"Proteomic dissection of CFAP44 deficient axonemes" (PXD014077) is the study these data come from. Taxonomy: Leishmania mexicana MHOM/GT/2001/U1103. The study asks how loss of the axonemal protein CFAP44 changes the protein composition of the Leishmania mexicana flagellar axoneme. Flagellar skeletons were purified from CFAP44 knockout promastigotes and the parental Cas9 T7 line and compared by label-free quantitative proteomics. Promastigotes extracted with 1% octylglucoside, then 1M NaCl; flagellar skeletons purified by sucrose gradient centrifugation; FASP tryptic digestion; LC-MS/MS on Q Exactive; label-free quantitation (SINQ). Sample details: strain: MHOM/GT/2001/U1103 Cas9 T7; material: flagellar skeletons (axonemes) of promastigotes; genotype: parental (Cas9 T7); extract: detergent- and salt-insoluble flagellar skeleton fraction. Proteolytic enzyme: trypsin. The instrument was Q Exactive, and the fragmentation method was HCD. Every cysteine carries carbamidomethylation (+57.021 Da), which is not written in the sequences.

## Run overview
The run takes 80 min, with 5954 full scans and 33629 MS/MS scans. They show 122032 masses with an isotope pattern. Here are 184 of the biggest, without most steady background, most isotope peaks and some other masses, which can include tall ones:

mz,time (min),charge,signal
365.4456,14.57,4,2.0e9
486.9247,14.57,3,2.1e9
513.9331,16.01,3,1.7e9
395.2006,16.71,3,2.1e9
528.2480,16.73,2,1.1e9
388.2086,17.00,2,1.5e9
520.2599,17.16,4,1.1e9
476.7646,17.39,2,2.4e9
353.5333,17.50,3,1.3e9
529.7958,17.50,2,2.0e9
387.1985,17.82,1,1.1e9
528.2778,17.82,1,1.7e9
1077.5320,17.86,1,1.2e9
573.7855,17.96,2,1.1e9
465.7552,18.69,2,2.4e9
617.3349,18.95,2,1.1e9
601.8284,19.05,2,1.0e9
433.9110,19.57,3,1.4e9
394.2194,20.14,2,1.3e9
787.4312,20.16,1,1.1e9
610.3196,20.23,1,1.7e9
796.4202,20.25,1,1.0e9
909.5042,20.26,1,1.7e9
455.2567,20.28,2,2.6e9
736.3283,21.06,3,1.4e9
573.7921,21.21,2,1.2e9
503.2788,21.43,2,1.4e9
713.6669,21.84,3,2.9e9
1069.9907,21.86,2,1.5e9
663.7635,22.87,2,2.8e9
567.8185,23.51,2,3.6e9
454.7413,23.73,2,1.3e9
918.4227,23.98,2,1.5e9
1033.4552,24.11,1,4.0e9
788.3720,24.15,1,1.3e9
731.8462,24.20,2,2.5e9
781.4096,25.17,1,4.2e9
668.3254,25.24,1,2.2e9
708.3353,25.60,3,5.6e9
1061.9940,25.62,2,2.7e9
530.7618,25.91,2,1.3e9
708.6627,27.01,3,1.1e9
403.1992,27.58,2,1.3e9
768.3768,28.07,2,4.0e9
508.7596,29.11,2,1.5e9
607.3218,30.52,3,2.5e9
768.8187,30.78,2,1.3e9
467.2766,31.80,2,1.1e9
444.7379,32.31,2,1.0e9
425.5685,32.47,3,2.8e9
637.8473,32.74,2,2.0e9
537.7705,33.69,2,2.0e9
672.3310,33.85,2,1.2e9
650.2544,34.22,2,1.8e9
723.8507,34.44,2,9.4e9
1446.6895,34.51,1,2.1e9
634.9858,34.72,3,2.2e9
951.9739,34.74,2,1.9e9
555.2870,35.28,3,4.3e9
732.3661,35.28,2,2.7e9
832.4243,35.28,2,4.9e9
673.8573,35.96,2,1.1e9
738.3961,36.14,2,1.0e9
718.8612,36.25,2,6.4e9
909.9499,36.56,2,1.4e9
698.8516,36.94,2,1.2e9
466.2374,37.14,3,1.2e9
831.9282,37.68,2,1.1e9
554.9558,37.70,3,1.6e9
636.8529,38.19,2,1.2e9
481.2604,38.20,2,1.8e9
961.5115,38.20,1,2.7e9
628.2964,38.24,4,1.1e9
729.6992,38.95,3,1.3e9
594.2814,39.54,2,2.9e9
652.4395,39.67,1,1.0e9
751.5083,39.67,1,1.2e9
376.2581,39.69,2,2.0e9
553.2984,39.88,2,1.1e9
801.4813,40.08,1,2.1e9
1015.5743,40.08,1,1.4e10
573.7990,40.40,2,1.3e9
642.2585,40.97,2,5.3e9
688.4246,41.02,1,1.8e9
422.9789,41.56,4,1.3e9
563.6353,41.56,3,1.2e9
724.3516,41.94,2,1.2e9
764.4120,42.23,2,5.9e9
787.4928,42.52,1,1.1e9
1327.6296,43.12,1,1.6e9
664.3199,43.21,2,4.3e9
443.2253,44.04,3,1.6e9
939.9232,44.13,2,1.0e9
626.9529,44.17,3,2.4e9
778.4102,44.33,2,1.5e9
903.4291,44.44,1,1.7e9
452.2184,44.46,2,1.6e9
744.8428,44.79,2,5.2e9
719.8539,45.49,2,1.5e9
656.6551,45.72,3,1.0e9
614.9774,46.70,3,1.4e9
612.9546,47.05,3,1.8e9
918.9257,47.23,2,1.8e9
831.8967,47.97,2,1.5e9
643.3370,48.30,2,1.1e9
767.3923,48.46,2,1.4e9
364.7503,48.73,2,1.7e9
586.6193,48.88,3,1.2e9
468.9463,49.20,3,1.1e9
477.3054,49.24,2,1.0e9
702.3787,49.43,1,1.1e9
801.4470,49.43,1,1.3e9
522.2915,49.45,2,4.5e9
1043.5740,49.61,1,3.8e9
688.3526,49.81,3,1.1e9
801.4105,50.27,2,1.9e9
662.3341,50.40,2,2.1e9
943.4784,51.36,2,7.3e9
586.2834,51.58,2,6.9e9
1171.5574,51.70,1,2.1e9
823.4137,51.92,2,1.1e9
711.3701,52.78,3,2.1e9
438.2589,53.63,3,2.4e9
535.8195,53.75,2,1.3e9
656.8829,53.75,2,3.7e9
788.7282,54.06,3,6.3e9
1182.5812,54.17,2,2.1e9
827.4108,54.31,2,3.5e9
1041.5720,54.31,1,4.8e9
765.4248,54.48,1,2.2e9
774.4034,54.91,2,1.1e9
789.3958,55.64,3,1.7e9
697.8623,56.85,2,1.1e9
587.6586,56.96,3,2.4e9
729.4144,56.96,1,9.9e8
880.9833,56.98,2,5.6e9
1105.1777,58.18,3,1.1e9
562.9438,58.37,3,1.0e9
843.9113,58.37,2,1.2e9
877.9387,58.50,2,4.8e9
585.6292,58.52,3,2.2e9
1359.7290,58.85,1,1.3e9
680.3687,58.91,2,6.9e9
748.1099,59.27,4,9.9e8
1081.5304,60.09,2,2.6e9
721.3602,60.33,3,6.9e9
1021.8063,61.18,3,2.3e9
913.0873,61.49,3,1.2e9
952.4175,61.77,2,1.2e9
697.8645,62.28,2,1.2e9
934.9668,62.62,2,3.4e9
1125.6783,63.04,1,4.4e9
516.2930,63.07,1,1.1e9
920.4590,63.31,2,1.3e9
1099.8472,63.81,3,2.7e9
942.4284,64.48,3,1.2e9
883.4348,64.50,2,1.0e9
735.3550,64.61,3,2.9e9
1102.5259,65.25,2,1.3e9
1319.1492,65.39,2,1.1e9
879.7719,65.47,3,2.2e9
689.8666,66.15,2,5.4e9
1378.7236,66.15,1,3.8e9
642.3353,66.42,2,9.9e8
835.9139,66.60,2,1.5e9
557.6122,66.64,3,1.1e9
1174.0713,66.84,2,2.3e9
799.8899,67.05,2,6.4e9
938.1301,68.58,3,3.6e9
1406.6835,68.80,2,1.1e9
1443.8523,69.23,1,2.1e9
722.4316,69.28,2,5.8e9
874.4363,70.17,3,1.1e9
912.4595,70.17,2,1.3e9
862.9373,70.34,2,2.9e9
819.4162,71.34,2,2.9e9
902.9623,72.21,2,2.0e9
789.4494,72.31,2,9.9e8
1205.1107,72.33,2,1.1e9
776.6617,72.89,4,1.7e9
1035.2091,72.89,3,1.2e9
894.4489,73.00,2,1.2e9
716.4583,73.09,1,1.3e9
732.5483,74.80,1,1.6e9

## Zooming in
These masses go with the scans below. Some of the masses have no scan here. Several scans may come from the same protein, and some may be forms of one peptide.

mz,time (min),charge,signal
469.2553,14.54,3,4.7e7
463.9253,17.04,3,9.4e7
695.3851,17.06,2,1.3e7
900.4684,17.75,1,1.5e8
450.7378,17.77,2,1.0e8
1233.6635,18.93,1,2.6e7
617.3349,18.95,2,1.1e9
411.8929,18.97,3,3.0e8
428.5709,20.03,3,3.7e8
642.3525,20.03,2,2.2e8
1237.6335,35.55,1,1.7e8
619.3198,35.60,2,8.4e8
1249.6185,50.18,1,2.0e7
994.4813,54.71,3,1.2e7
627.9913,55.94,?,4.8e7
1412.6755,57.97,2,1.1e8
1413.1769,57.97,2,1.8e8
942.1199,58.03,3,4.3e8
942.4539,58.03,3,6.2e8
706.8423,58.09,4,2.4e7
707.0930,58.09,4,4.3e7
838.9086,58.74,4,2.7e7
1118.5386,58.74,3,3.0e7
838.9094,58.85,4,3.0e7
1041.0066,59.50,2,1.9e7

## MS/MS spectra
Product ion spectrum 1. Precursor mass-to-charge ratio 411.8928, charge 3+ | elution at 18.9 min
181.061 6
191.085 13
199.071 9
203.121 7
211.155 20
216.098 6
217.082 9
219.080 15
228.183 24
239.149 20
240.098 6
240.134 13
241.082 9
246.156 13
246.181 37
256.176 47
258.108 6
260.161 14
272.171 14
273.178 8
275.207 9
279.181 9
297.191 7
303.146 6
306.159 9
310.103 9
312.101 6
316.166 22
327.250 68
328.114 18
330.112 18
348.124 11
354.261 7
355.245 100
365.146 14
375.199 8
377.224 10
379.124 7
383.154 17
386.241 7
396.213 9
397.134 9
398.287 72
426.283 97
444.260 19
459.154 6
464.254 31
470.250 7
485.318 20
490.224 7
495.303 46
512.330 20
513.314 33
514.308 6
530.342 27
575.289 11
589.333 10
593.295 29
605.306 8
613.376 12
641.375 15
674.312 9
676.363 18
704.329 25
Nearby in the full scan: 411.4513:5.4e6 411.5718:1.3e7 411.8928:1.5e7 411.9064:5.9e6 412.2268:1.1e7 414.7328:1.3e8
Peak assignments: 191.09 internal SM-28, 199.07 internal ES-18, 216.10 internal SQ, 217.08 internal ES, 219.08 internal SM, 228.18 a2, 239.15 b2-17, 240.10 internal QE-18, 246.18 y2, 256.18 b2, 258.11 internal QE, 327.25 a3, 330.11 internal ESM-18, 348.12 internal ESM, 355.25 b3, 377.22 y3, 398.29 a4, 426.28 b4, 464.25 y4, 485.32 a5, 495.30 b5-18, 513.31 b5, 575.29 y5-18, 593.30 y5, 613.38 a6, 641.38 b6, 704.33 y6-17
Sequence: RVVASQESMVK
Conf.: 0.99
Alternatives: n/a
Source protein: Uncharacterized protein (LMXM_32_2440, E9B483)
Looks chimeric with: KPAFLSGEQKK (3+, m/z 411.57): 275.21 y2, 297.19 b3, 444.26 b4, 589.33 y5, 676.36 y6

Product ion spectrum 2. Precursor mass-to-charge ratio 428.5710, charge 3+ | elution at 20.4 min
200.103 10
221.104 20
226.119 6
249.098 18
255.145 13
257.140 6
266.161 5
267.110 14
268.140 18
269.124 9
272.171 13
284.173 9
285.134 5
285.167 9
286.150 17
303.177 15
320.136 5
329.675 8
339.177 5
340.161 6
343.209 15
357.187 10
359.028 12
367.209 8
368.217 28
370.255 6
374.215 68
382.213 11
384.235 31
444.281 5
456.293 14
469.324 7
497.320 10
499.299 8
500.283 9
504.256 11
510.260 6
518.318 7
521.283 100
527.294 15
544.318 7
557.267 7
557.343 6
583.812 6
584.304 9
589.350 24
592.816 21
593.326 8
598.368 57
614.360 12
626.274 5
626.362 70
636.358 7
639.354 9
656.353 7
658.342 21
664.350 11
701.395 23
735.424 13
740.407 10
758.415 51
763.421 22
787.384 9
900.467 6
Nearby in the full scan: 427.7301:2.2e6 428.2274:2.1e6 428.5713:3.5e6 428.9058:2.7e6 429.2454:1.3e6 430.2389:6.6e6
Peak assignments: 200.10 internal AQ, 249.10 internal EH-18, 257.14 internal HF-28, 267.11 internal EH, 285.13 internal HF, 285.17 y2-18, 286.15 y2-17, 303.18 y2, 329.68 y5^2, 357.19 y3-17, 367.21 b3-17, 374.22 y3, 382.21 b6^2, 384.24 b3, 469.32 a4, 497.32 b4, 504.26 y4-17, 521.28 y4, 527.29 internal QRLE, 583.81 y9-18^2, 584.30 y9-17^2, 592.82 y9^2, 598.37 a5, 626.36 b5, 658.34 y5, 735.42 a6, 763.42 b6, 787.38 y6, 900.47 y7
Sequence: VQRLEHFAQR
Conf.: 0.99
Alternatives: n/a
Source protein: Uncharacterized protein (LMXM_32_2440, E9B483)

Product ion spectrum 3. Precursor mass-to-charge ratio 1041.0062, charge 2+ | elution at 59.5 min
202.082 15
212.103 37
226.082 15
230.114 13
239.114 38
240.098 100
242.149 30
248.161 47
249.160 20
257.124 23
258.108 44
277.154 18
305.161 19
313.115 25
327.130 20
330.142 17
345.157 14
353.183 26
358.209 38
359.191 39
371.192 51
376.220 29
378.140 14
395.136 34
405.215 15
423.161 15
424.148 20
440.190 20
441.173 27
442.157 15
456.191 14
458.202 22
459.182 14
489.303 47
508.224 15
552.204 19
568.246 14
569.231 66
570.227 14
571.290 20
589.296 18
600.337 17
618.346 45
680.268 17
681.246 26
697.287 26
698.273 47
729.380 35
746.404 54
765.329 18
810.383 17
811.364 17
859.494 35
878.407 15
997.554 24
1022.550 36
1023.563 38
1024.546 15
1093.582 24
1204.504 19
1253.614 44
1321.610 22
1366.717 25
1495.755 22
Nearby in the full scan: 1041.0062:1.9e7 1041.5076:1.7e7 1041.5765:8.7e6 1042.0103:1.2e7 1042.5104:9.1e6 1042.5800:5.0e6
Peak assignments: 202.08 internal SN, 212.10 internal QT-18, 230.11 internal QT, 239.11 b2-18, 240.10 b2-17, 242.15 internal IQ, 248.16 y2, 249.16 internal YI-28, 257.12 b2, 258.11 internal QE, 277.15 internal YI, 327.13 b3-17, 330.14 internal QSN, 345.16 internal LCA, 353.18 internal QEL-18, 358.21 y3-18, 359.19 y3-17, 371.19 internal QEL, 376.22 y3, 395.14 internal CAY, 405.22 internal YIQ, 440.19 b4-18, 441.17 b4-17, 458.20 b4, 459.18 internal SNQE, 489.30 y4, 508.22 internal LCAY, 568.25 b5-18, 569.23 b5-17, 600.34 y5-18, 618.35 y5, 697.29 b6-18, 698.27 b6-17, 729.38 y6-17, 746.40 y6, 810.38 b7-18, 811.36 b7-17, 859.49 y7, 1022.55 y8, 1093.58 y9, 1204.50 b10-18, 1253.61 y10, 1366.72 y11, 1495.76 y12
Sequence: QQSNQELCAYIQELQTK
Conf.: 0.99
Alternatives: n/a
Source protein: Uncharacterized protein (LMXM_32_2440, E9B483)

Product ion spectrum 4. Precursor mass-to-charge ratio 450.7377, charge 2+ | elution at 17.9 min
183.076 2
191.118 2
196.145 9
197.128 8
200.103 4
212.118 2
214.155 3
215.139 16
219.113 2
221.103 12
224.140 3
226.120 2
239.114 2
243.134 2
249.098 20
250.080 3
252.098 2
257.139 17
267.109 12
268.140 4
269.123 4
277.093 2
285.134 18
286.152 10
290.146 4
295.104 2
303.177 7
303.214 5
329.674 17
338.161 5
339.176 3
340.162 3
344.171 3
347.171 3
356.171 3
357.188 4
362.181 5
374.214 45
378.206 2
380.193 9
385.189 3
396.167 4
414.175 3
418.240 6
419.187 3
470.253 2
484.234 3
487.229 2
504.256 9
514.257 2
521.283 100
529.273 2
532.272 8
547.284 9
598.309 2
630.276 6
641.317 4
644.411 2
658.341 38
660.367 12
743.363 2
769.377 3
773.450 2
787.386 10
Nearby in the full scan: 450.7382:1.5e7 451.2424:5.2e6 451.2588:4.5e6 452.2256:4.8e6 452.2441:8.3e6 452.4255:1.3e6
Compared with scan 2, this peptide measures about 383.23 Da lighter. Shared peaks include that scan's y2, y3, y4, y5, y5^2 and y6. Shifted by that mass: that scan's b5 to 243.13 (b2 here), b6 to 380.19 (b3 here).
Peak assignments: 191.12 internal FA-28, 200.10 internal AQ, 215.14 a2, 219.11 internal FA, 239.11 internal EH-28, 243.13 b2, 249.10 internal EH-18, 257.14 internal HF-28, 267.11 internal EH, 285.13 internal HF, 286.15 y2-17, 303.18 y2, 329.67 y5^2, 347.17 internal FAQ, 356.17 internal HFA, 357.19 y3-17, 362.18 b3-18, 374.21 y3, 380.19 b3, 385.19 y6-18^2, 396.17 internal EHF-18, 414.18 internal EHF, 484.23 internal HFAQ, 504.26 y4-17, 521.28 y4, 641.32 y5-17, 658.34 y5, 769.38 y6-18, 787.39 y6
Sequence: LEHFAQR
Conf.: 0.99
Alternatives: n/a
Source protein: Uncharacterized protein (LMXM_32_2440, E9B483)
Looks chimeric with: QLLEDRK (2+, m/z 451.26): 303.21 y2, 418.24 y3, 547.28 y4, 660.37 y5, 773.45 y6

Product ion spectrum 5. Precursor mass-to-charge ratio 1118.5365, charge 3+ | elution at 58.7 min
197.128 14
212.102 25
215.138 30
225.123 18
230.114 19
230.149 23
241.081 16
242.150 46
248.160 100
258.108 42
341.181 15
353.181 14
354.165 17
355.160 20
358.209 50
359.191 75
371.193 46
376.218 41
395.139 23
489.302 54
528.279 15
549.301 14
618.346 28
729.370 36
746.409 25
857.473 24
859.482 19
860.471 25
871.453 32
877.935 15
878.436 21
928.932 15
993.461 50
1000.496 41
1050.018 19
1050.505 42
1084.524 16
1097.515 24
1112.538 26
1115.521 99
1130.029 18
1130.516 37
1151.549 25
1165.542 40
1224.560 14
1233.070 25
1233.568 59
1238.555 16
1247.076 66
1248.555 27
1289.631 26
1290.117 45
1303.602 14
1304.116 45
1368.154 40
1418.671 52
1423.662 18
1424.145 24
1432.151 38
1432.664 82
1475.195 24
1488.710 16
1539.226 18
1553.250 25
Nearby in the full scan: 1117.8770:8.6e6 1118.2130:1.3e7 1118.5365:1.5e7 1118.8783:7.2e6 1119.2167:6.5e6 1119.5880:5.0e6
Peak assignments: 212.10 internal QT-18, 215.14 a2, 225.12 b2-18, 230.11 internal QT, 230.15 y2-18, 242.15 internal IQ, 248.16 y2, 258.11 internal QE, 353.18 internal QEL-18, 354.17 b3-18, 358.21 y3-18, 359.19 y3-17, 371.19 internal QEL, 376.22 y3, 395.14 internal CAY, 489.30 y4, 528.28 b4, 618.35 y5, 729.37 y6-17, 746.41 y6, 859.48 y7, 871.45 b7, 928.93 b15^2, 993.46 b16^2, 1000.50 b8, 1050.02 b17^2, 1097.52 b9-18, 1115.52 b9, 1130.03 b18^2, 1165.54 b19^2, 1238.56 b20-17^2, 1247.08 b20^2, 1303.60 b21^2, 1423.66 b23-17^2, 1432.15 b23^2, 1432.66 b23^2 isotope, 1488.71 b24^2
Sequence: EIERTLEEDRQQSNQELCAYIQELQTK picked at isotope +2
Conf.: 0.70
Alternatives: EIERTLEEDRQQSNQELCAYIQ(deam)ELQTK picked at isotope +1, 0.20
A deamidated peptide is hard to tell from a heavier isotope of the unmodified one.
Source protein: Uncharacterized protein (LMXM_32_2440, E9B483)

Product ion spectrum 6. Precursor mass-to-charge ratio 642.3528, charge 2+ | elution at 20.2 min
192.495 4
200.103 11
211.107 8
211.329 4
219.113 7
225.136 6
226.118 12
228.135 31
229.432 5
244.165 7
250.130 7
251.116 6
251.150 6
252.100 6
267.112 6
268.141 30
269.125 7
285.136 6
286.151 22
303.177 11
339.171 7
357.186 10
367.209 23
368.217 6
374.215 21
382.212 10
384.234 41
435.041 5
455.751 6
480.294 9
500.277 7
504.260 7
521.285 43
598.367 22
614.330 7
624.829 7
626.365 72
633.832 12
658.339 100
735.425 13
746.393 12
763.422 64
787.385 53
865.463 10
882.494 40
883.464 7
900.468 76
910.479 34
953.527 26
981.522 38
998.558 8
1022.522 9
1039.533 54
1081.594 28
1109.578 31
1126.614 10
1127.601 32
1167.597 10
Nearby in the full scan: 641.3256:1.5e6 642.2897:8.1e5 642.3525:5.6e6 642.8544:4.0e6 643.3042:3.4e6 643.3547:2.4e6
The same neutral mass as scan 2, in a different charge state and at about the same time. The peaks in common include scan 2's b6, b6^2, y2, y3, y4, y5, y6 and y7.
Peak assignments: 200.10 internal AQ, 211.11 b2-17, 219.11 internal FA, 228.14 b2, 285.14 internal HF, 286.15 y2-17, 303.18 y2, 357.19 y3-17, 367.21 b3-17, 374.22 y3, 382.21 b6^2, 384.23 b3, 455.75 b7^2, 480.29 b4-17, 504.26 y4-17, 521.29 y4, 598.37 a5, 626.37 b5, 633.83 precursor-17^2, 658.34 y5, 735.43 a6, 746.39 b6-17, 763.42 b6, 787.39 y6, 882.49 a7, 900.47 y7, 910.48 b7, 953.53 a8, 981.52 b8, 1039.53 y8-17, 1081.59 a9, 1109.58 b9, 1167.60 y9-17
Sequence: VQRLEHFAQR
Conf.: 0.99
Alternatives: n/a
Source protein: Uncharacterized protein (LMXM_32_2440, E9B483)

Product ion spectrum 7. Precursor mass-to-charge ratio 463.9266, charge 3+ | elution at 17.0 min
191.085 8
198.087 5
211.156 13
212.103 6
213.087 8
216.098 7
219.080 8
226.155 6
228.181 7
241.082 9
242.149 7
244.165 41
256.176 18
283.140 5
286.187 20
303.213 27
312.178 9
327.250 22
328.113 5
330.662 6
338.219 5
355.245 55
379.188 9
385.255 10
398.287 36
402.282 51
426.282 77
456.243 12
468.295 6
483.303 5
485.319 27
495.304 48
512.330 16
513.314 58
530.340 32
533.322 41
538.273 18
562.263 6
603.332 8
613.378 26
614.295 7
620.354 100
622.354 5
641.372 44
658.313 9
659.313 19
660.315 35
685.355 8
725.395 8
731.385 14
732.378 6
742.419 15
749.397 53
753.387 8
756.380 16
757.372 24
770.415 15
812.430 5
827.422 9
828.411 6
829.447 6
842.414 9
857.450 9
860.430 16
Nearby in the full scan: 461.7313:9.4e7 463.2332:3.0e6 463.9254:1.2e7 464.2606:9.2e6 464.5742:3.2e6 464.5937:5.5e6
Compared with scan 1, this peptide measures about 156.10 Da heavier. Shared peaks include scan 1's b2, b3, b4, b5 and b6. Moved by the same mass: scan 1's y2 to 402.28 (y3 here), y3 to 533.32 (y4 here), y4 to 620.35 (y5 here), y5 to 749.40 (y6 here).
Peak assignments: 191.09 internal SM-28, 198.09 internal SQ-18, 216.10 internal SQ, 219.08 internal SM, 228.18 a2, 256.18 b2, 286.19 y2-17, 303.21 y2, 327.25 a3, 338.22 b3-17, 355.25 b3, 385.26 y3-17, 398.29 a4, 402.28 y3, 426.28 b4, 485.32 a5, 495.30 b5-18, 513.31 b5, 533.32 y4, 603.33 y5-17, 613.38 a6, 620.35 y5, 641.37 b6, 731.39 y6-18, 742.42 a7, 749.40 y6, 753.39 b7-17, 770.42 b7, 829.45 a8, 857.45 b8, 860.43 y7-17
Sequence: RVVASQESMVKR
Conf.: 0.99
Alternatives: n/a
Source protein: Uncharacterized protein (LMXM_32_2440, E9B483)

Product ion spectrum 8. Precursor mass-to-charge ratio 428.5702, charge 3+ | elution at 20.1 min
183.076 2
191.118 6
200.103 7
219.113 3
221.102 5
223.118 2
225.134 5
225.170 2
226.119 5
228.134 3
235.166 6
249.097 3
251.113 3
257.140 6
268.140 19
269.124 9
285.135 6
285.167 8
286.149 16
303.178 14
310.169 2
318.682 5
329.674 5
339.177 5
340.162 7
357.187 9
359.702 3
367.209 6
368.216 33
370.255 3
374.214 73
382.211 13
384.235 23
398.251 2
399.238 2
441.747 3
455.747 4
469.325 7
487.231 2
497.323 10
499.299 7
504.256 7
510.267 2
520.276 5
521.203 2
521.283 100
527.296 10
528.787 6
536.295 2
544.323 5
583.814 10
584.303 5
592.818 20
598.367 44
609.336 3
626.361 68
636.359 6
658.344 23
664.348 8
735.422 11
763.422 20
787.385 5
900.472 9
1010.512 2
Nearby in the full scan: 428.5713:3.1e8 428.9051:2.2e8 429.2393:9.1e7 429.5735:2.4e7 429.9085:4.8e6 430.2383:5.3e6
Same neutral mass as scan 6, at another charge and at about the same time. Recurring here: that scan's b6^2, b7^2, y2, y3, y4, y5, y6 and y7.
Peak assignments: 191.12 internal FA-28, 200.10 internal AQ, 219.11 internal FA, 228.13 b2, 257.14 internal HF-28, 285.14 internal HF, 285.17 y2-18, 286.15 y2-17, 303.18 y2, 329.67 y5^2, 357.19 y3-17, 367.21 b3-17, 374.21 y3, 382.21 b6^2, 384.24 b3, 398.25 internal QRL, 455.75 b7^2, 469.33 a4, 497.32 b4, 504.26 y4-17, 520.28 y8-17^2, 521.28 y4, 527.30 internal QRLE, 528.79 y8^2, 536.30 internal RLEH, 583.81 y9-18^2, 584.30 y9-17^2, 592.82 y9^2, 598.37 a5, 609.34 b5-17, 626.36 b5, 658.34 y5, 735.42 a6, 763.42 b6, 787.39 y6, 900.47 y7
Sequence: VQRLEHFAQR
Conf.: 0.99
Alternatives: n/a
Source protein: Uncharacterized protein (LMXM_32_2440, E9B483)

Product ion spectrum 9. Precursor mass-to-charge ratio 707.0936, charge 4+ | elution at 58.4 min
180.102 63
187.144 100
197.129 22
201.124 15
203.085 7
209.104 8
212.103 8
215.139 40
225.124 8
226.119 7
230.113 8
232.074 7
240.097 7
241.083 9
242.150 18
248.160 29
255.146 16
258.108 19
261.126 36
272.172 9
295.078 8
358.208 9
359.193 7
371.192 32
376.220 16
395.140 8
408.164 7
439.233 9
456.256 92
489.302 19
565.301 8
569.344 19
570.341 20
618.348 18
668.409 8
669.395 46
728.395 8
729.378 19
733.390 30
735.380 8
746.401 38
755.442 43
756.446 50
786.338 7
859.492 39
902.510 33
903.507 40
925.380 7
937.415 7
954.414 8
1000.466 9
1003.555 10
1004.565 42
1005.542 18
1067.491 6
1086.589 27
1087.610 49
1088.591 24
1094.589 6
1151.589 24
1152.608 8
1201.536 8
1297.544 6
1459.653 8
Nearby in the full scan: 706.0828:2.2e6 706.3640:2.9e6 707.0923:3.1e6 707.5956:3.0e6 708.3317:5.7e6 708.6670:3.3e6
Peak assignments: 180.10 y3-17^2, 187.14 a2, 197.13 b2-18, 215.14 b2, 248.16 y2, 358.21 y3-18, 359.19 y3-17, 371.19 internal QEL, 376.22 y3, 395.14 internal CAY, 489.30 y4, 618.35 y5, 728.40 y6-18, 729.38 y6-17, 746.40 y6, 859.49 y7, 1000.47 b8, 1005.54 y8-17, 1201.54 b10
Sequence: TLEEDRQQSNQELCAYIQELQTK picked at isotope +1
Conf.: 0.90
Alternatives: n/a
Source protein: Uncharacterized protein (LMXM_32_2440, E9B483)

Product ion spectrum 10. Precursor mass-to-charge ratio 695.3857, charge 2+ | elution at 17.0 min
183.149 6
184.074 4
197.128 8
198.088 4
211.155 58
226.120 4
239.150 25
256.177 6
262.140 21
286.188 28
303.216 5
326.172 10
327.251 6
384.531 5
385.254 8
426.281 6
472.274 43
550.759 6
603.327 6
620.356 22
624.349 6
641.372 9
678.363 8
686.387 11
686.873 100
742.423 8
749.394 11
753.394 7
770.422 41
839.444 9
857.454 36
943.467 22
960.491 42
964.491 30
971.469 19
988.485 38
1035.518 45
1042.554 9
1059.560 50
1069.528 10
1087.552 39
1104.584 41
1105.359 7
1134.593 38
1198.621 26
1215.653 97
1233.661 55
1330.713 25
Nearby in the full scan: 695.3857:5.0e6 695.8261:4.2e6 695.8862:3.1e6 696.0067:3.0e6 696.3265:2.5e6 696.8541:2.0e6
The same neutral mass as scan 7, at another charge and at about the same time. The peaks in common include scan 7's b2, b4, b6, b7, b8, y2, y5 and y6.
Peak assignments: 239.15 b2-17, 256.18 b2, 286.19 y2-17, 303.22 y2, 327.25 a3, 385.25 y3-17, 426.28 b4, 603.33 y5-17, 620.36 y5, 624.35 b6-17, 641.37 b6, 686.39 precursor-18^2, 686.87 precursor-17^2, 742.42 a7, 749.39 y6, 753.39 b7-17, 770.42 b7, 839.44 b8-18, 857.45 b8, 960.49 a9, 964.49 y8, 971.47 b9-17, 988.49 b9, 1035.52 y9, 1059.56 a10, 1069.53 b10-18, 1087.55 b10, 1134.59 y10, 1198.62 b11-17, 1215.65 b11, 1233.66 y11
Sequence: RVVASQESMVKR
Conf.: 0.99
Alternatives: n/a
Source protein: Uncharacterized protein (LMXM_32_2440, E9B483)

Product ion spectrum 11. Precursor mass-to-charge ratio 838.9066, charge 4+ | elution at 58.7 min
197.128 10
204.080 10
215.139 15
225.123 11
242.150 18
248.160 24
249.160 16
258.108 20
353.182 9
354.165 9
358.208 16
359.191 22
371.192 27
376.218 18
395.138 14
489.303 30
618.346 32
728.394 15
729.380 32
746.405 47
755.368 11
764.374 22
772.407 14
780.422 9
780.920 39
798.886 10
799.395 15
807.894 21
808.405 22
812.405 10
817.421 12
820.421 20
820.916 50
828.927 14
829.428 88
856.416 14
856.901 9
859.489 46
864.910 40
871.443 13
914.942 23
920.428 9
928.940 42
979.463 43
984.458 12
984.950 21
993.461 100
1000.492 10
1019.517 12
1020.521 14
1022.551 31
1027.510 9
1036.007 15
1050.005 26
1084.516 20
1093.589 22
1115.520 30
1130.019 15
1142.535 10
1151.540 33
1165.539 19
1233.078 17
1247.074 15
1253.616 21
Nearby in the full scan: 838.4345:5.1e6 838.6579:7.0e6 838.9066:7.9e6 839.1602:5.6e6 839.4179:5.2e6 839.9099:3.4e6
Peak assignments: 215.14 a2, 225.12 b2-18, 242.15 internal IQ, 248.16 y2, 258.11 internal QE, 353.18 internal QEL-18, 354.17 b3-18, 358.21 y3-18, 359.19 y3-17, 371.19 internal QEL, 376.22 y3, 395.14 internal CAY, 489.30 y4, 618.35 y5, 728.39 y6-18, 729.38 y6-17, 746.41 y6, 755.37 b12-18^2, 764.37 b12^2, 798.89 b13-18^2, 807.89 b13^2, 812.41 y13^2, 859.49 y7, 864.91 b14^2, 920.43 b15-17^2, 928.94 b15^2, 984.46 b16-18^2, 984.95 b16-17^2, 993.46 b16^2, 1000.49 b8, 1022.55 y8, 1050.01 b17^2, 1093.59 y9, 1115.52 b9, 1130.02 b18^2, 1165.54 b19^2, 1247.07 b20^2, 1253.62 y10
Sequence: EIERTLEEDRQQSNQELCAYIQELQTK picked at isotope +1
Conf.: 0.99
Alternatives: n/a
Source protein: Uncharacterized protein (LMXM_32_2440, E9B483)

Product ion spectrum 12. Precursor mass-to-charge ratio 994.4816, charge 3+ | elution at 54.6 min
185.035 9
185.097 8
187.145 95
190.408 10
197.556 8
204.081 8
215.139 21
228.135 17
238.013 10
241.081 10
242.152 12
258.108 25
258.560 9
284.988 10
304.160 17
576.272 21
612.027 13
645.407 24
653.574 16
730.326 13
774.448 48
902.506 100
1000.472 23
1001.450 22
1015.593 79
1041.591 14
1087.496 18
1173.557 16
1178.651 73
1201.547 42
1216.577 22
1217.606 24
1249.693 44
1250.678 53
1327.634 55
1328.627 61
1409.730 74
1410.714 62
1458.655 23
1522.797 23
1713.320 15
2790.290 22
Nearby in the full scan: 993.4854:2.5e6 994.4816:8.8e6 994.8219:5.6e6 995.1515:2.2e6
Peak assignments: 187.15 a2, 215.14 b2, 242.15 internal IQ, 258.11 internal QE, 645.41 y5, 774.45 y6, 902.51 y7, 1000.47 b8, 1015.59 y8, 1087.50 b9, 1173.56 a10, 1178.65 y9, 1201.55 b10, 1249.69 y10, 1409.73 y11, 1458.66 b12, 1522.80 y12
Sequence: TLEEDRQQSNQELCAYIQELQTKR picked at isotope +1
Conf.: 0.80
Alternatives: TLEEDRQQSNQ(deam)ELCAYIQELQTKR, 0.15
A deamidated peptide is hard to tell from a heavier isotope of the unmodified one.
Source protein: Uncharacterized protein (LMXM_32_2440, E9B483)

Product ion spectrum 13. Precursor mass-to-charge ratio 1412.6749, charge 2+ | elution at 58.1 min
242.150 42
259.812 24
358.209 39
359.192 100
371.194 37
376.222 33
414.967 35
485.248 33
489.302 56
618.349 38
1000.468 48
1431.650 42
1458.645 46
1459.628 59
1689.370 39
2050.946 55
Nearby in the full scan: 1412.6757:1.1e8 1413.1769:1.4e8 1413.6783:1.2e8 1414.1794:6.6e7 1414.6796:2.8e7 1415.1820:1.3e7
Relative to scan 3, the neutral mass is about 743.34 Da heavier. Shared peaks include scan 3's y3, y4 and y5. Moved by the same mass: scan 3's b2 to 1000.47 (b8 here).
Peak assignments: 242.15 internal IQ, 358.21 y3-18, 359.19 y3-17, 371.19 internal QEL, 376.22 y3, 489.30 y4, 618.35 y5, 1000.47 b8, 1458.65 b12
Sequence: TLEEDRQQSNQELCAYIQELQTK
Conf.: 0.60
Alternatives: n/a
Source protein: Uncharacterized protein (LMXM_32_2440, E9B483), if the peptide is right

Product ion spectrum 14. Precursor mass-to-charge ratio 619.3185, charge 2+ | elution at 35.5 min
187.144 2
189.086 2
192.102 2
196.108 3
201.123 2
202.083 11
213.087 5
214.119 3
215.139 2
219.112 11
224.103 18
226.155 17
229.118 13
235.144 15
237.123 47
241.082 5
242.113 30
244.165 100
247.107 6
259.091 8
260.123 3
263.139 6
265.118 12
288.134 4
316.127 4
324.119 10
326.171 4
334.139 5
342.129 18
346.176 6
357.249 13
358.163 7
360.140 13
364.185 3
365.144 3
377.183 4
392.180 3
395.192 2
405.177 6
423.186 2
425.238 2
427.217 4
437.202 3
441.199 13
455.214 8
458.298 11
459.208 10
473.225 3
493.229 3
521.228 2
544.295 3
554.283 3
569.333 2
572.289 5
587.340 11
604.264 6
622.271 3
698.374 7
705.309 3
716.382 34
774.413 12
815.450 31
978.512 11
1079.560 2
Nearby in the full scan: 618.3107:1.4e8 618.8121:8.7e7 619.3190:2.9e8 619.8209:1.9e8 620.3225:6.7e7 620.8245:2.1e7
Peak assignments: 187.14 internal TL-28, 189.09 internal ST, 201.12 internal VE-28, 215.14 internal TL, 226.16 y2-18, 229.12 internal VE, 235.14 internal YV-28, 237.12 internal TY-28, 241.08 internal EE-18, 242.11 b3-18, 244.17 y2, 247.11 internal TY-18, 259.09 internal EE, 260.12 b3, 263.14 internal YV, 265.12 internal TY, 342.13 internal EET-18, 346.18 internal TYV-18, 357.25 y3, 358.16 internal VEE, 360.14 internal EET, 364.19 internal TYV, 392.18 internal YVE, 395.19 a4, 405.18 b4-18, 423.19 b4, 458.30 y4, 459.21 internal VEET, 473.23 internal EETL, 493.23 internal TYVE, 569.33 y5-18, 587.34 y5, 698.37 y6-18, 716.38 y6, 815.45 y7, 978.51 y8, 1079.56 y9
Sequence: ASTYVEETLPK
Conf.: 0.99
Alternatives: n/a
Source protein: Uncharacterized protein (LMXM_32_2440, E9B483)

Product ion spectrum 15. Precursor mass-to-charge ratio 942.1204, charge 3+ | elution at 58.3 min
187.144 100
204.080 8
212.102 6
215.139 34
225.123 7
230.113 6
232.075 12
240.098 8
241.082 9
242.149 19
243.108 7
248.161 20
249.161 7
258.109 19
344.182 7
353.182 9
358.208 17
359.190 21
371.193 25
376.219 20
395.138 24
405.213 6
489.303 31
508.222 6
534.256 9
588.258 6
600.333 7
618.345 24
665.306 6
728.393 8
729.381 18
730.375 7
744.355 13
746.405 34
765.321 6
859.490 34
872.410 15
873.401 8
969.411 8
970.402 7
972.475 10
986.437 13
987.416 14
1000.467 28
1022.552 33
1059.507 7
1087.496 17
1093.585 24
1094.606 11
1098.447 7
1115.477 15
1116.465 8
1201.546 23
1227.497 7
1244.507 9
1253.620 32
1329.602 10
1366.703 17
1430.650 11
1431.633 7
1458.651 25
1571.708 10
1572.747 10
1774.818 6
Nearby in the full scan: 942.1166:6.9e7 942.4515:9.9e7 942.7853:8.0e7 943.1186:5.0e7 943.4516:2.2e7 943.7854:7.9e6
Relative to scan 3, the neutral mass is about 743.34 Da heavier. Recurring here: that scan's y4, y5, y6, y7, y8, y9, y10 and y11. Shifted by that mass: scan 3's b2 to 1000.47 (b8 here), b4 to 1201.55 (b10 here).
Peak assignments: 187.14 a2, 204.08 internal CA-28, 212.10 internal QT-18, 215.14 b2, 230.11 internal QT, 232.08 internal CA, 240.10 internal QE-18, 242.15 internal IQ, 243.11 internal NQ, 248.16 y2, 258.11 internal QE, 344.18 b3, 353.18 internal QEL-18, 358.21 y3-18, 359.19 y3-17, 371.19 internal QEL, 376.22 y3, 395.14 internal CAY, 405.21 internal YIQ, 489.30 y4, 508.22 internal LCAY, 534.26 internal YIQE, 600.33 y5-18, 618.35 y5, 665.31 b11^2, 728.39 y6-18, 729.38 y6-17, 744.36 b6, 746.41 y6, 859.49 y7, 872.41 b7, 972.48 a8, 1000.47 b8, 1022.55 y8, 1059.51 a9, 1087.50 b9, 1093.59 y9, 1201.55 b10, 1253.62 y10, 1329.60 b11, 1366.70 y11, 1430.65 a12, 1458.65 b12
Sequence: TLEEDRQQSNQELCAYIQELQTK
Conf.: 0.99
Alternatives: n/a
Source protein: Uncharacterized protein (LMXM_32_2440, E9B483)

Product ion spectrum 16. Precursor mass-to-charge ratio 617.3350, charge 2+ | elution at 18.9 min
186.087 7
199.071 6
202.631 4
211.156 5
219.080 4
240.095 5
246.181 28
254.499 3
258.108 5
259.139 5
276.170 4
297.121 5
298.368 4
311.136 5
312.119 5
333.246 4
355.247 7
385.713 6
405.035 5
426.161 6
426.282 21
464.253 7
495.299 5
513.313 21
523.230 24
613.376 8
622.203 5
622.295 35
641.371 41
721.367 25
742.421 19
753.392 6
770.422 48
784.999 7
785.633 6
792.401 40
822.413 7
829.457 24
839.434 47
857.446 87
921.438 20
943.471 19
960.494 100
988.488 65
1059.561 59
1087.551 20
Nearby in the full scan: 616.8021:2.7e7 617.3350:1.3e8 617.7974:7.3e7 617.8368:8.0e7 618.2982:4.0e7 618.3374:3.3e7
Same neutral mass as scan 1, at another charge and at about the same time. Shared peaks include that scan's b3, b4, b5, b6, y2 and y4.
Peak assignments: 219.08 internal SM, 246.18 y2, 258.11 internal QE, 355.25 b3, 385.71 b7^2, 426.28 b4, 464.25 y4, 495.30 b5-18, 513.31 b5, 613.38 a6, 641.37 b6, 742.42 a7, 753.39 b7-17, 770.42 b7, 829.46 a8, 839.43 b8-18, 857.45 b8, 960.49 a9, 988.49 b9, 1059.56 y10-18, 1087.55 b10
Sequence: RVVASQESMVK
Conf.: 0.99
Alternatives: n/a
Source protein: Uncharacterized protein (LMXM_32_2440, E9B483)

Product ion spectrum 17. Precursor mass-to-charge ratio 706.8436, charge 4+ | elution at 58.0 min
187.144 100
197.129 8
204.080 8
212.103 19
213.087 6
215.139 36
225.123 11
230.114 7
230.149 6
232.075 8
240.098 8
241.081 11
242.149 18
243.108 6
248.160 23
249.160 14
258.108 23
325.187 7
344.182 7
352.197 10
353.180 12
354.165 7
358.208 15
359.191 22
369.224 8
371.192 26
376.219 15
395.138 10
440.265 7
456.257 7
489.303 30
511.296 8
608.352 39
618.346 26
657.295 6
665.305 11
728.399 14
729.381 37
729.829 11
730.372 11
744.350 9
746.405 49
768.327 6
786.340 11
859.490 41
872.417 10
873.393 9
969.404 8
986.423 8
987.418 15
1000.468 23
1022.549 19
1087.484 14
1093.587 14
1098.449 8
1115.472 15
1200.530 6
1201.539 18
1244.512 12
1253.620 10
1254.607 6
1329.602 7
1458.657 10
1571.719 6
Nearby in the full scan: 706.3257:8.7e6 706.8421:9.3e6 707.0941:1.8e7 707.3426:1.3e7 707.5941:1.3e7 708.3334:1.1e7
The same neutral mass as scan 15, in a different charge state and at about the same time. Recurring here: that scan's y3, y4, y5, y6, y7, y8, y9 and y10.
Peak assignments: 187.14 a2, 197.13 b2-18, 204.08 internal CA-28, 212.10 internal QT-18, 215.14 b2, 230.11 internal QT, 230.15 y2-18, 232.08 internal CA, 240.10 internal QE-18, 242.15 internal IQ, 243.11 internal NQ, 248.16 y2, 258.11 internal QE, 344.18 b3, 353.18 internal QEL-18, 358.21 y3-18, 359.19 y3-17, 371.19 internal QEL, 376.22 y3, 395.14 internal CAY, 489.30 y4, 618.35 y5, 665.31 b11^2, 728.40 y6-18, 729.38 y6-17, 729.83 b12^2, 744.35 b6, 746.41 y6, 859.49 y7, 872.42 b7, 1000.47 b8, 1022.55 y8, 1093.59 y9, 1201.54 b10, 1253.62 y10, 1329.60 b11, 1458.66 b12, 1571.72 b13
Sequence: TLEEDRQQSNQELCAYIQELQTK
Conf.: 0.99
Alternatives: n/a
Source protein: Uncharacterized protein (LMXM_32_2440, E9B483)

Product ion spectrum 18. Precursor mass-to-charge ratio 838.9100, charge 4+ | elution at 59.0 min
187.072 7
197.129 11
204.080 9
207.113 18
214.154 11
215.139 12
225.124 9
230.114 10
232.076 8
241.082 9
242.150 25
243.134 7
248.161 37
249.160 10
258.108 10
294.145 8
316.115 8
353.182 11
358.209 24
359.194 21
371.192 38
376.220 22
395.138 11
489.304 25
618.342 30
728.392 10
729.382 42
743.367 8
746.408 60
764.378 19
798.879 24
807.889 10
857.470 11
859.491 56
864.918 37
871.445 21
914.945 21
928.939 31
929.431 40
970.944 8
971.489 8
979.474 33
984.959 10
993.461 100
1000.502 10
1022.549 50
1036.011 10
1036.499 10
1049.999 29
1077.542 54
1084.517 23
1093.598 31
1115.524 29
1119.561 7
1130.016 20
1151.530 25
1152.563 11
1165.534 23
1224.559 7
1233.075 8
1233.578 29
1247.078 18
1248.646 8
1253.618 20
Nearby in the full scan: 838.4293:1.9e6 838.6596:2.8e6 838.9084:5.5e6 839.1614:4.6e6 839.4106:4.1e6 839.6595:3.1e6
Peak assignments: 204.08 internal CA-28, 214.15 internal IQ-28, 215.14 a2, 225.12 b2-18, 230.11 internal QT, 232.08 internal CA, 242.15 internal IQ, 243.13 b2, 248.16 y2, 258.11 internal QE, 353.18 internal QEL-18, 358.21 y3-18, 359.19 y3-17, 371.19 internal QEL, 376.22 y3, 395.14 internal CAY, 489.30 y4, 618.34 y5, 728.39 y6-18, 729.38 y6-17, 746.41 y6, 764.38 b12^2, 798.88 b13-18^2, 807.89 b13^2, 859.49 y7, 864.92 b14^2, 871.45 b7, 928.94 b15^2, 984.96 b16-17^2, 993.46 b16^2, 1000.50 b8, 1022.55 y8, 1050.00 b17^2, 1093.60 y9, 1115.52 b9, 1130.02 b18^2, 1165.53 b19^2, 1247.08 b20^2, 1253.62 y10
Sequence: EIERTLEEDRQQSNQELCAYIQELQTK picked at isotope +1
Conf.: 0.99
Alternatives: n/a
Source protein: Uncharacterized protein (LMXM_32_2440, E9B483)

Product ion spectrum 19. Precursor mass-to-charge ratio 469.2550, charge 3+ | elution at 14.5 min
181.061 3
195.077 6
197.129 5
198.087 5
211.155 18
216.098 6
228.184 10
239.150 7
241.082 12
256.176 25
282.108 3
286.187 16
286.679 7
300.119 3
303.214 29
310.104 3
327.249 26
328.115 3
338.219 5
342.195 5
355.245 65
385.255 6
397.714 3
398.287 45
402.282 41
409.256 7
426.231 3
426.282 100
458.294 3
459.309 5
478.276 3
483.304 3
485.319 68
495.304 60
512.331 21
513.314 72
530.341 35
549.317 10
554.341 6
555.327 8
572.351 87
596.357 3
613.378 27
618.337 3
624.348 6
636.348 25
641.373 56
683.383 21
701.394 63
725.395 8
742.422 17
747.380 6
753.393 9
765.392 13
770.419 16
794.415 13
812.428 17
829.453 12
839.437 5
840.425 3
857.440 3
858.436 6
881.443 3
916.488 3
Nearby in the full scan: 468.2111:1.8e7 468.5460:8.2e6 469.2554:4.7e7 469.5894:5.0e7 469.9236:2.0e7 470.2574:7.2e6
Compared with scan 7, this peptide measures about 15.99 Da heavier. Shared peaks include that scan's b3, b4, b5, b6, b7, b8, y2 and y3. Moved by the same mass: that scan's y4 to 549.32, y5 to 636.35, y6 to 765.39.
Peak assignments: 198.09 internal SQ-18, 216.10 internal SQ, 228.18 a2, 239.15 b2-17, 256.18 b2, 286.19 y2-17, 303.21 y2, 327.25 a3, 338.22 b3-17, 355.25 b3, 385.26 y3-17, 398.29 a4, 402.28 y3, 409.26 b4-17, 426.28 b4, 485.32 a5, 495.30 b5-18, 513.31 b5, 549.32 y4, 572.35 y5-64, 613.38 a6, 618.34 y5-18, 624.35 b6-17, 636.35 y5, 641.37 b6, 701.39 y6-64, 742.42 a7, 747.38 y6-18, 753.39 b7-17, 765.39 y6, 770.42 b7, 829.45 a8, 839.44 b8-18, 840.43 b8-17, 857.44 b8, 916.49 y8-64
Sequence: RVVASQESM(ox)VKR
Conf.: 0.90
Alternatives: n/a
Source protein: Uncharacterized protein (LMXM_32_2440, E9B483)

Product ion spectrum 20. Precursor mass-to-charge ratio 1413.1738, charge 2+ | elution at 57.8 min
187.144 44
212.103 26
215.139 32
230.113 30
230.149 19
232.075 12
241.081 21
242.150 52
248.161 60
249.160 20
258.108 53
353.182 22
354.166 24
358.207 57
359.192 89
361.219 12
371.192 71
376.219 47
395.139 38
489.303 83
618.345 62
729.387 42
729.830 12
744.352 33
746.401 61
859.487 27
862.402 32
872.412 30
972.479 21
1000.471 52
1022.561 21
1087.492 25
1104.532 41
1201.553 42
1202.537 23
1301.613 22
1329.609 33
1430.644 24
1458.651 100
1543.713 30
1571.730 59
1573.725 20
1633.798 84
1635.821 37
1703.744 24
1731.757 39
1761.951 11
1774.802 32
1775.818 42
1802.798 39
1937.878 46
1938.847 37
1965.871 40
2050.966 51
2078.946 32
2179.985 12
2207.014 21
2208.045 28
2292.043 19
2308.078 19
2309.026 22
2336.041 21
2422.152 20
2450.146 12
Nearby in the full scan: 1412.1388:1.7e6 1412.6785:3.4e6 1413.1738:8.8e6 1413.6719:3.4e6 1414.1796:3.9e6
Peak assignments: 187.14 a2, 212.10 internal QT-18, 215.14 b2, 230.11 internal QT, 230.15 y2-18, 232.08 internal CA, 242.15 internal IQ, 248.16 y2, 258.11 internal QE, 353.18 internal QEL-18, 358.21 y3-18, 359.19 y3-17, 371.19 internal QEL, 376.22 y3, 395.14 internal CAY, 489.30 y4, 618.35 y5, 729.39 y6-17, 729.83 b12^2, 744.35 b6, 746.40 y6, 859.49 y7, 872.41 b7, 972.48 a8, 1000.47 b8, 1022.56 y8, 1087.49 b9, 1201.55 b10, 1301.61 a11, 1329.61 b11, 1430.64 a12, 1458.65 b12, 1571.73 b13, 1731.76 b14, 1774.80 a15, 1775.82 a15 isotope, 1802.80 b15, 1937.88 a16, 1965.87 b16, 2078.95 b17, 2207.01 b18, 2336.04 b19
Sequence: TLEEDRQQSNQELCAYIQELQTK picked at isotope +1
Conf.: 0.99
Alternatives: n/a
Source protein: Uncharacterized protein (LMXM_32_2440, E9B483)

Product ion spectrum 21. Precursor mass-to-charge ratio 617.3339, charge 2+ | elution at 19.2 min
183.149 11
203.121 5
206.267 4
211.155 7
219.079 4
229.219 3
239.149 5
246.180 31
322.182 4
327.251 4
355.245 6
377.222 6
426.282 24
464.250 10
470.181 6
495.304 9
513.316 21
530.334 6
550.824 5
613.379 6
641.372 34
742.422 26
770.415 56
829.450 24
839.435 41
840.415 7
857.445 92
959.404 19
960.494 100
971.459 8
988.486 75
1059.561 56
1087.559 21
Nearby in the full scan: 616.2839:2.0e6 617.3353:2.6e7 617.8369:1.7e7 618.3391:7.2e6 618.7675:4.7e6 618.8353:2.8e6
Same precursor as scan 16 and at about the same time. Recurring here: scan 16's b5, b6, b7, b8, b9, b10, y2 and y4.
Peak assignments: 219.08 internal SM, 239.15 b2-17, 246.18 y2, 327.25 a3, 355.25 b3, 377.22 y3, 426.28 b4, 464.25 y4, 495.30 b5-18, 513.32 b5, 613.38 a6, 641.37 b6, 742.42 a7, 770.42 b7, 829.45 a8, 839.44 b8-18, 840.42 b8-17, 857.45 b8, 960.49 a9, 971.46 b9-17, 988.49 b9, 1059.56 y10-18, 1087.56 b10
Sequence: RVVASQESMVK
Conf.: 0.99
Alternatives: n/a
Source protein: Uncharacterized protein (LMXM_32_2440, E9B483)

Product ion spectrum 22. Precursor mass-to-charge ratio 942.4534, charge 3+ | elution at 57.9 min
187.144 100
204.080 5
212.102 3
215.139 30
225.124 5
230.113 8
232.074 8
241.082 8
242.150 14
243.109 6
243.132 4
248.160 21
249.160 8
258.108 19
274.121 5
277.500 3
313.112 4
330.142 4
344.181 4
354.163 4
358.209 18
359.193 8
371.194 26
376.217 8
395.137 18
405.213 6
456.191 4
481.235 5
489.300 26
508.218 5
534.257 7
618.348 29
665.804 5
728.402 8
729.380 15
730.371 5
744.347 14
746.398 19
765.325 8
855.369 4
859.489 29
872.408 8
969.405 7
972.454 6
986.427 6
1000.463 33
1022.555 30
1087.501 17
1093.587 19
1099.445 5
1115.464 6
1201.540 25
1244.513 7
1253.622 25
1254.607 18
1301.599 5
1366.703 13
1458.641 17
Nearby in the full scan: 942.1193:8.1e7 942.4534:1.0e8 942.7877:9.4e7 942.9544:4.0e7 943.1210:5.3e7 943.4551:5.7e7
Peak assignments: 187.14 a2, 204.08 internal CA-28, 212.10 internal QT-18, 215.14 b2, 225.12 internal LE-18, 230.11 internal QT, 232.07 internal CA, 242.15 internal IQ, 243.11 internal NQ, 243.13 internal LE, 248.16 y2, 258.11 internal QE, 274.12 internal LC, 330.14 internal QSN, 344.18 b3, 358.21 y3-18, 359.19 y3-17, 371.19 internal QEL, 376.22 y3, 395.14 internal CAY, 405.21 internal YIQ, 489.30 y4, 534.26 internal YIQE, 618.35 y5, 728.40 y6-18, 729.38 y6-17, 744.35 b6, 746.40 y6, 859.49 y7, 872.41 b7, 1000.46 b8, 1022.56 y8, 1087.50 b9, 1093.59 y9, 1201.54 b10, 1253.62 y10, 1366.70 y11, 1458.64 b12
Sequence: TLEEDRQQSNQELCAYIQELQTK picked at isotope +1
Conf.: 0.99
Alternatives: n/a
Source protein: Uncharacterized protein (LMXM_32_2440, E9B483)

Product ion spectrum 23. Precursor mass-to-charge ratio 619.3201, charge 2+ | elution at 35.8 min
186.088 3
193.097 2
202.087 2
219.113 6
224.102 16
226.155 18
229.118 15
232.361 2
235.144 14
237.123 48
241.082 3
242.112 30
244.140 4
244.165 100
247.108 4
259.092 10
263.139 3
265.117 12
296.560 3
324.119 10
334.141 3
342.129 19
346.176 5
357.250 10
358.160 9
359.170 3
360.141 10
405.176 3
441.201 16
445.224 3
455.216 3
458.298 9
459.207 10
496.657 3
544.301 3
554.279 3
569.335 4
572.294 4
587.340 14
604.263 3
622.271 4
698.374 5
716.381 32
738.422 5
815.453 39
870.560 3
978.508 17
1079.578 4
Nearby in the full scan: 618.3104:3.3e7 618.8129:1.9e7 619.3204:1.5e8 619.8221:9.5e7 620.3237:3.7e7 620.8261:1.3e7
The same precursor as scan 14 and at about the same time. Shared peaks include scan 14's y2, y3, y4, y5, y6, y7 and y8.
Peak assignments: 226.16 y2-18, 229.12 internal VE, 235.14 internal YV-28, 237.12 internal TY-28, 241.08 internal EE-18, 242.11 b3-18, 244.17 y2, 247.11 internal TY-18, 259.09 internal EE, 263.14 internal YV, 265.12 internal TY, 342.13 internal EET-18, 357.25 y3, 358.16 internal VEE, 360.14 internal EET, 405.18 b4-18, 458.30 y4, 459.21 internal VEET, 569.34 y5-18, 587.34 y5, 698.37 y6-18, 716.38 y6, 815.45 y7, 978.51 y8
Sequence: ASTYVEETLPK
Conf.: 0.99
Alternatives: n/a
Source protein: Uncharacterized protein (LMXM_32_2440, E9B483)

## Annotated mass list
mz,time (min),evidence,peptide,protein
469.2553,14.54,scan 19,RVVASQESM(ox)VKR,Uncharacterized protein (E9B483)
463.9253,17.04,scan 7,RVVASQESMVKR,Uncharacterized protein (E9B483)
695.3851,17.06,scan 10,RVVASQESMVKR,Uncharacterized protein (E9B483)
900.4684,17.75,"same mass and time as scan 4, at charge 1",LEHFAQR,Uncharacterized protein (E9B483)
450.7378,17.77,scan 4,LEHFAQR,Uncharacterized protein (E9B483)
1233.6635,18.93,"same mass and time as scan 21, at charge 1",RVVASQESMVK,Uncharacterized protein (E9B483)
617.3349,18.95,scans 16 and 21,RVVASQESMVK,Uncharacterized protein (E9B483)
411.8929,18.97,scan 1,RVVASQESMVK,Uncharacterized protein (E9B483)
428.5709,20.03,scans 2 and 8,VQRLEHFAQR,Uncharacterized protein (E9B483)
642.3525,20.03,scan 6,VQRLEHFAQR,Uncharacterized protein (E9B483)
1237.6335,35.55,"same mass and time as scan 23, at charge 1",ASTYVEETLPK,Uncharacterized protein (E9B483)
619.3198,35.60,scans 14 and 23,ASTYVEETLPK,Uncharacterized protein (E9B483)
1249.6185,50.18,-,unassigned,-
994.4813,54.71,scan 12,TLEEDRQQSNQELCAYIQELQTKR picked at isotope +1 (uncertain),Uncharacterized protein (E9B483)
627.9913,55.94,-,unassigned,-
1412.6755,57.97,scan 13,TLEEDRQQSNQELCAYIQELQTK (uncertain),"Uncharacterized protein (E9B483), if the peptide is right"
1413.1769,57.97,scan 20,TLEEDRQQSNQELCAYIQELQTK picked at isotope +1,Uncharacterized protein (E9B483)
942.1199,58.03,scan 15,TLEEDRQQSNQELCAYIQELQTK,Uncharacterized protein (E9B483)
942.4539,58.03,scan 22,TLEEDRQQSNQELCAYIQELQTK picked at isotope +1,Uncharacterized protein (E9B483)
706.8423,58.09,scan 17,TLEEDRQQSNQELCAYIQELQTK,Uncharacterized protein (E9B483)
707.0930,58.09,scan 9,TLEEDRQQSNQELCAYIQELQTK picked at isotope +1,Uncharacterized protein (E9B483)
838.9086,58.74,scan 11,EIERTLEEDRQQSNQELCAYIQELQTK picked at isotope +1,Uncharacterized protein (E9B483)
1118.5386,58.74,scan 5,EIERTLEEDRQQSNQELCAYIQELQTK picked at isotope +2 (uncertain),Uncharacterized protein (E9B483)
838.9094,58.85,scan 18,EIERTLEEDRQQSNQELCAYIQELQTK picked at isotope +1,Uncharacterized protein (E9B483)
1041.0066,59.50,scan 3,QQSNQELCAYIQELQTK,Uncharacterized protein (E9B483)

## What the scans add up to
- Scans 1, 2, 3, 4, 5, 6, 7, 8, 9, 10, 11, 12, 14, 15, 16, 17, 18, 19, 20, 21, 22 and 23: 9 peptides of Uncharacterized protein (LMXM_32_2440, E9B483). These scans cover residues 158-206 and 212-223 of its 502 residues. Scan 13 may belong here too.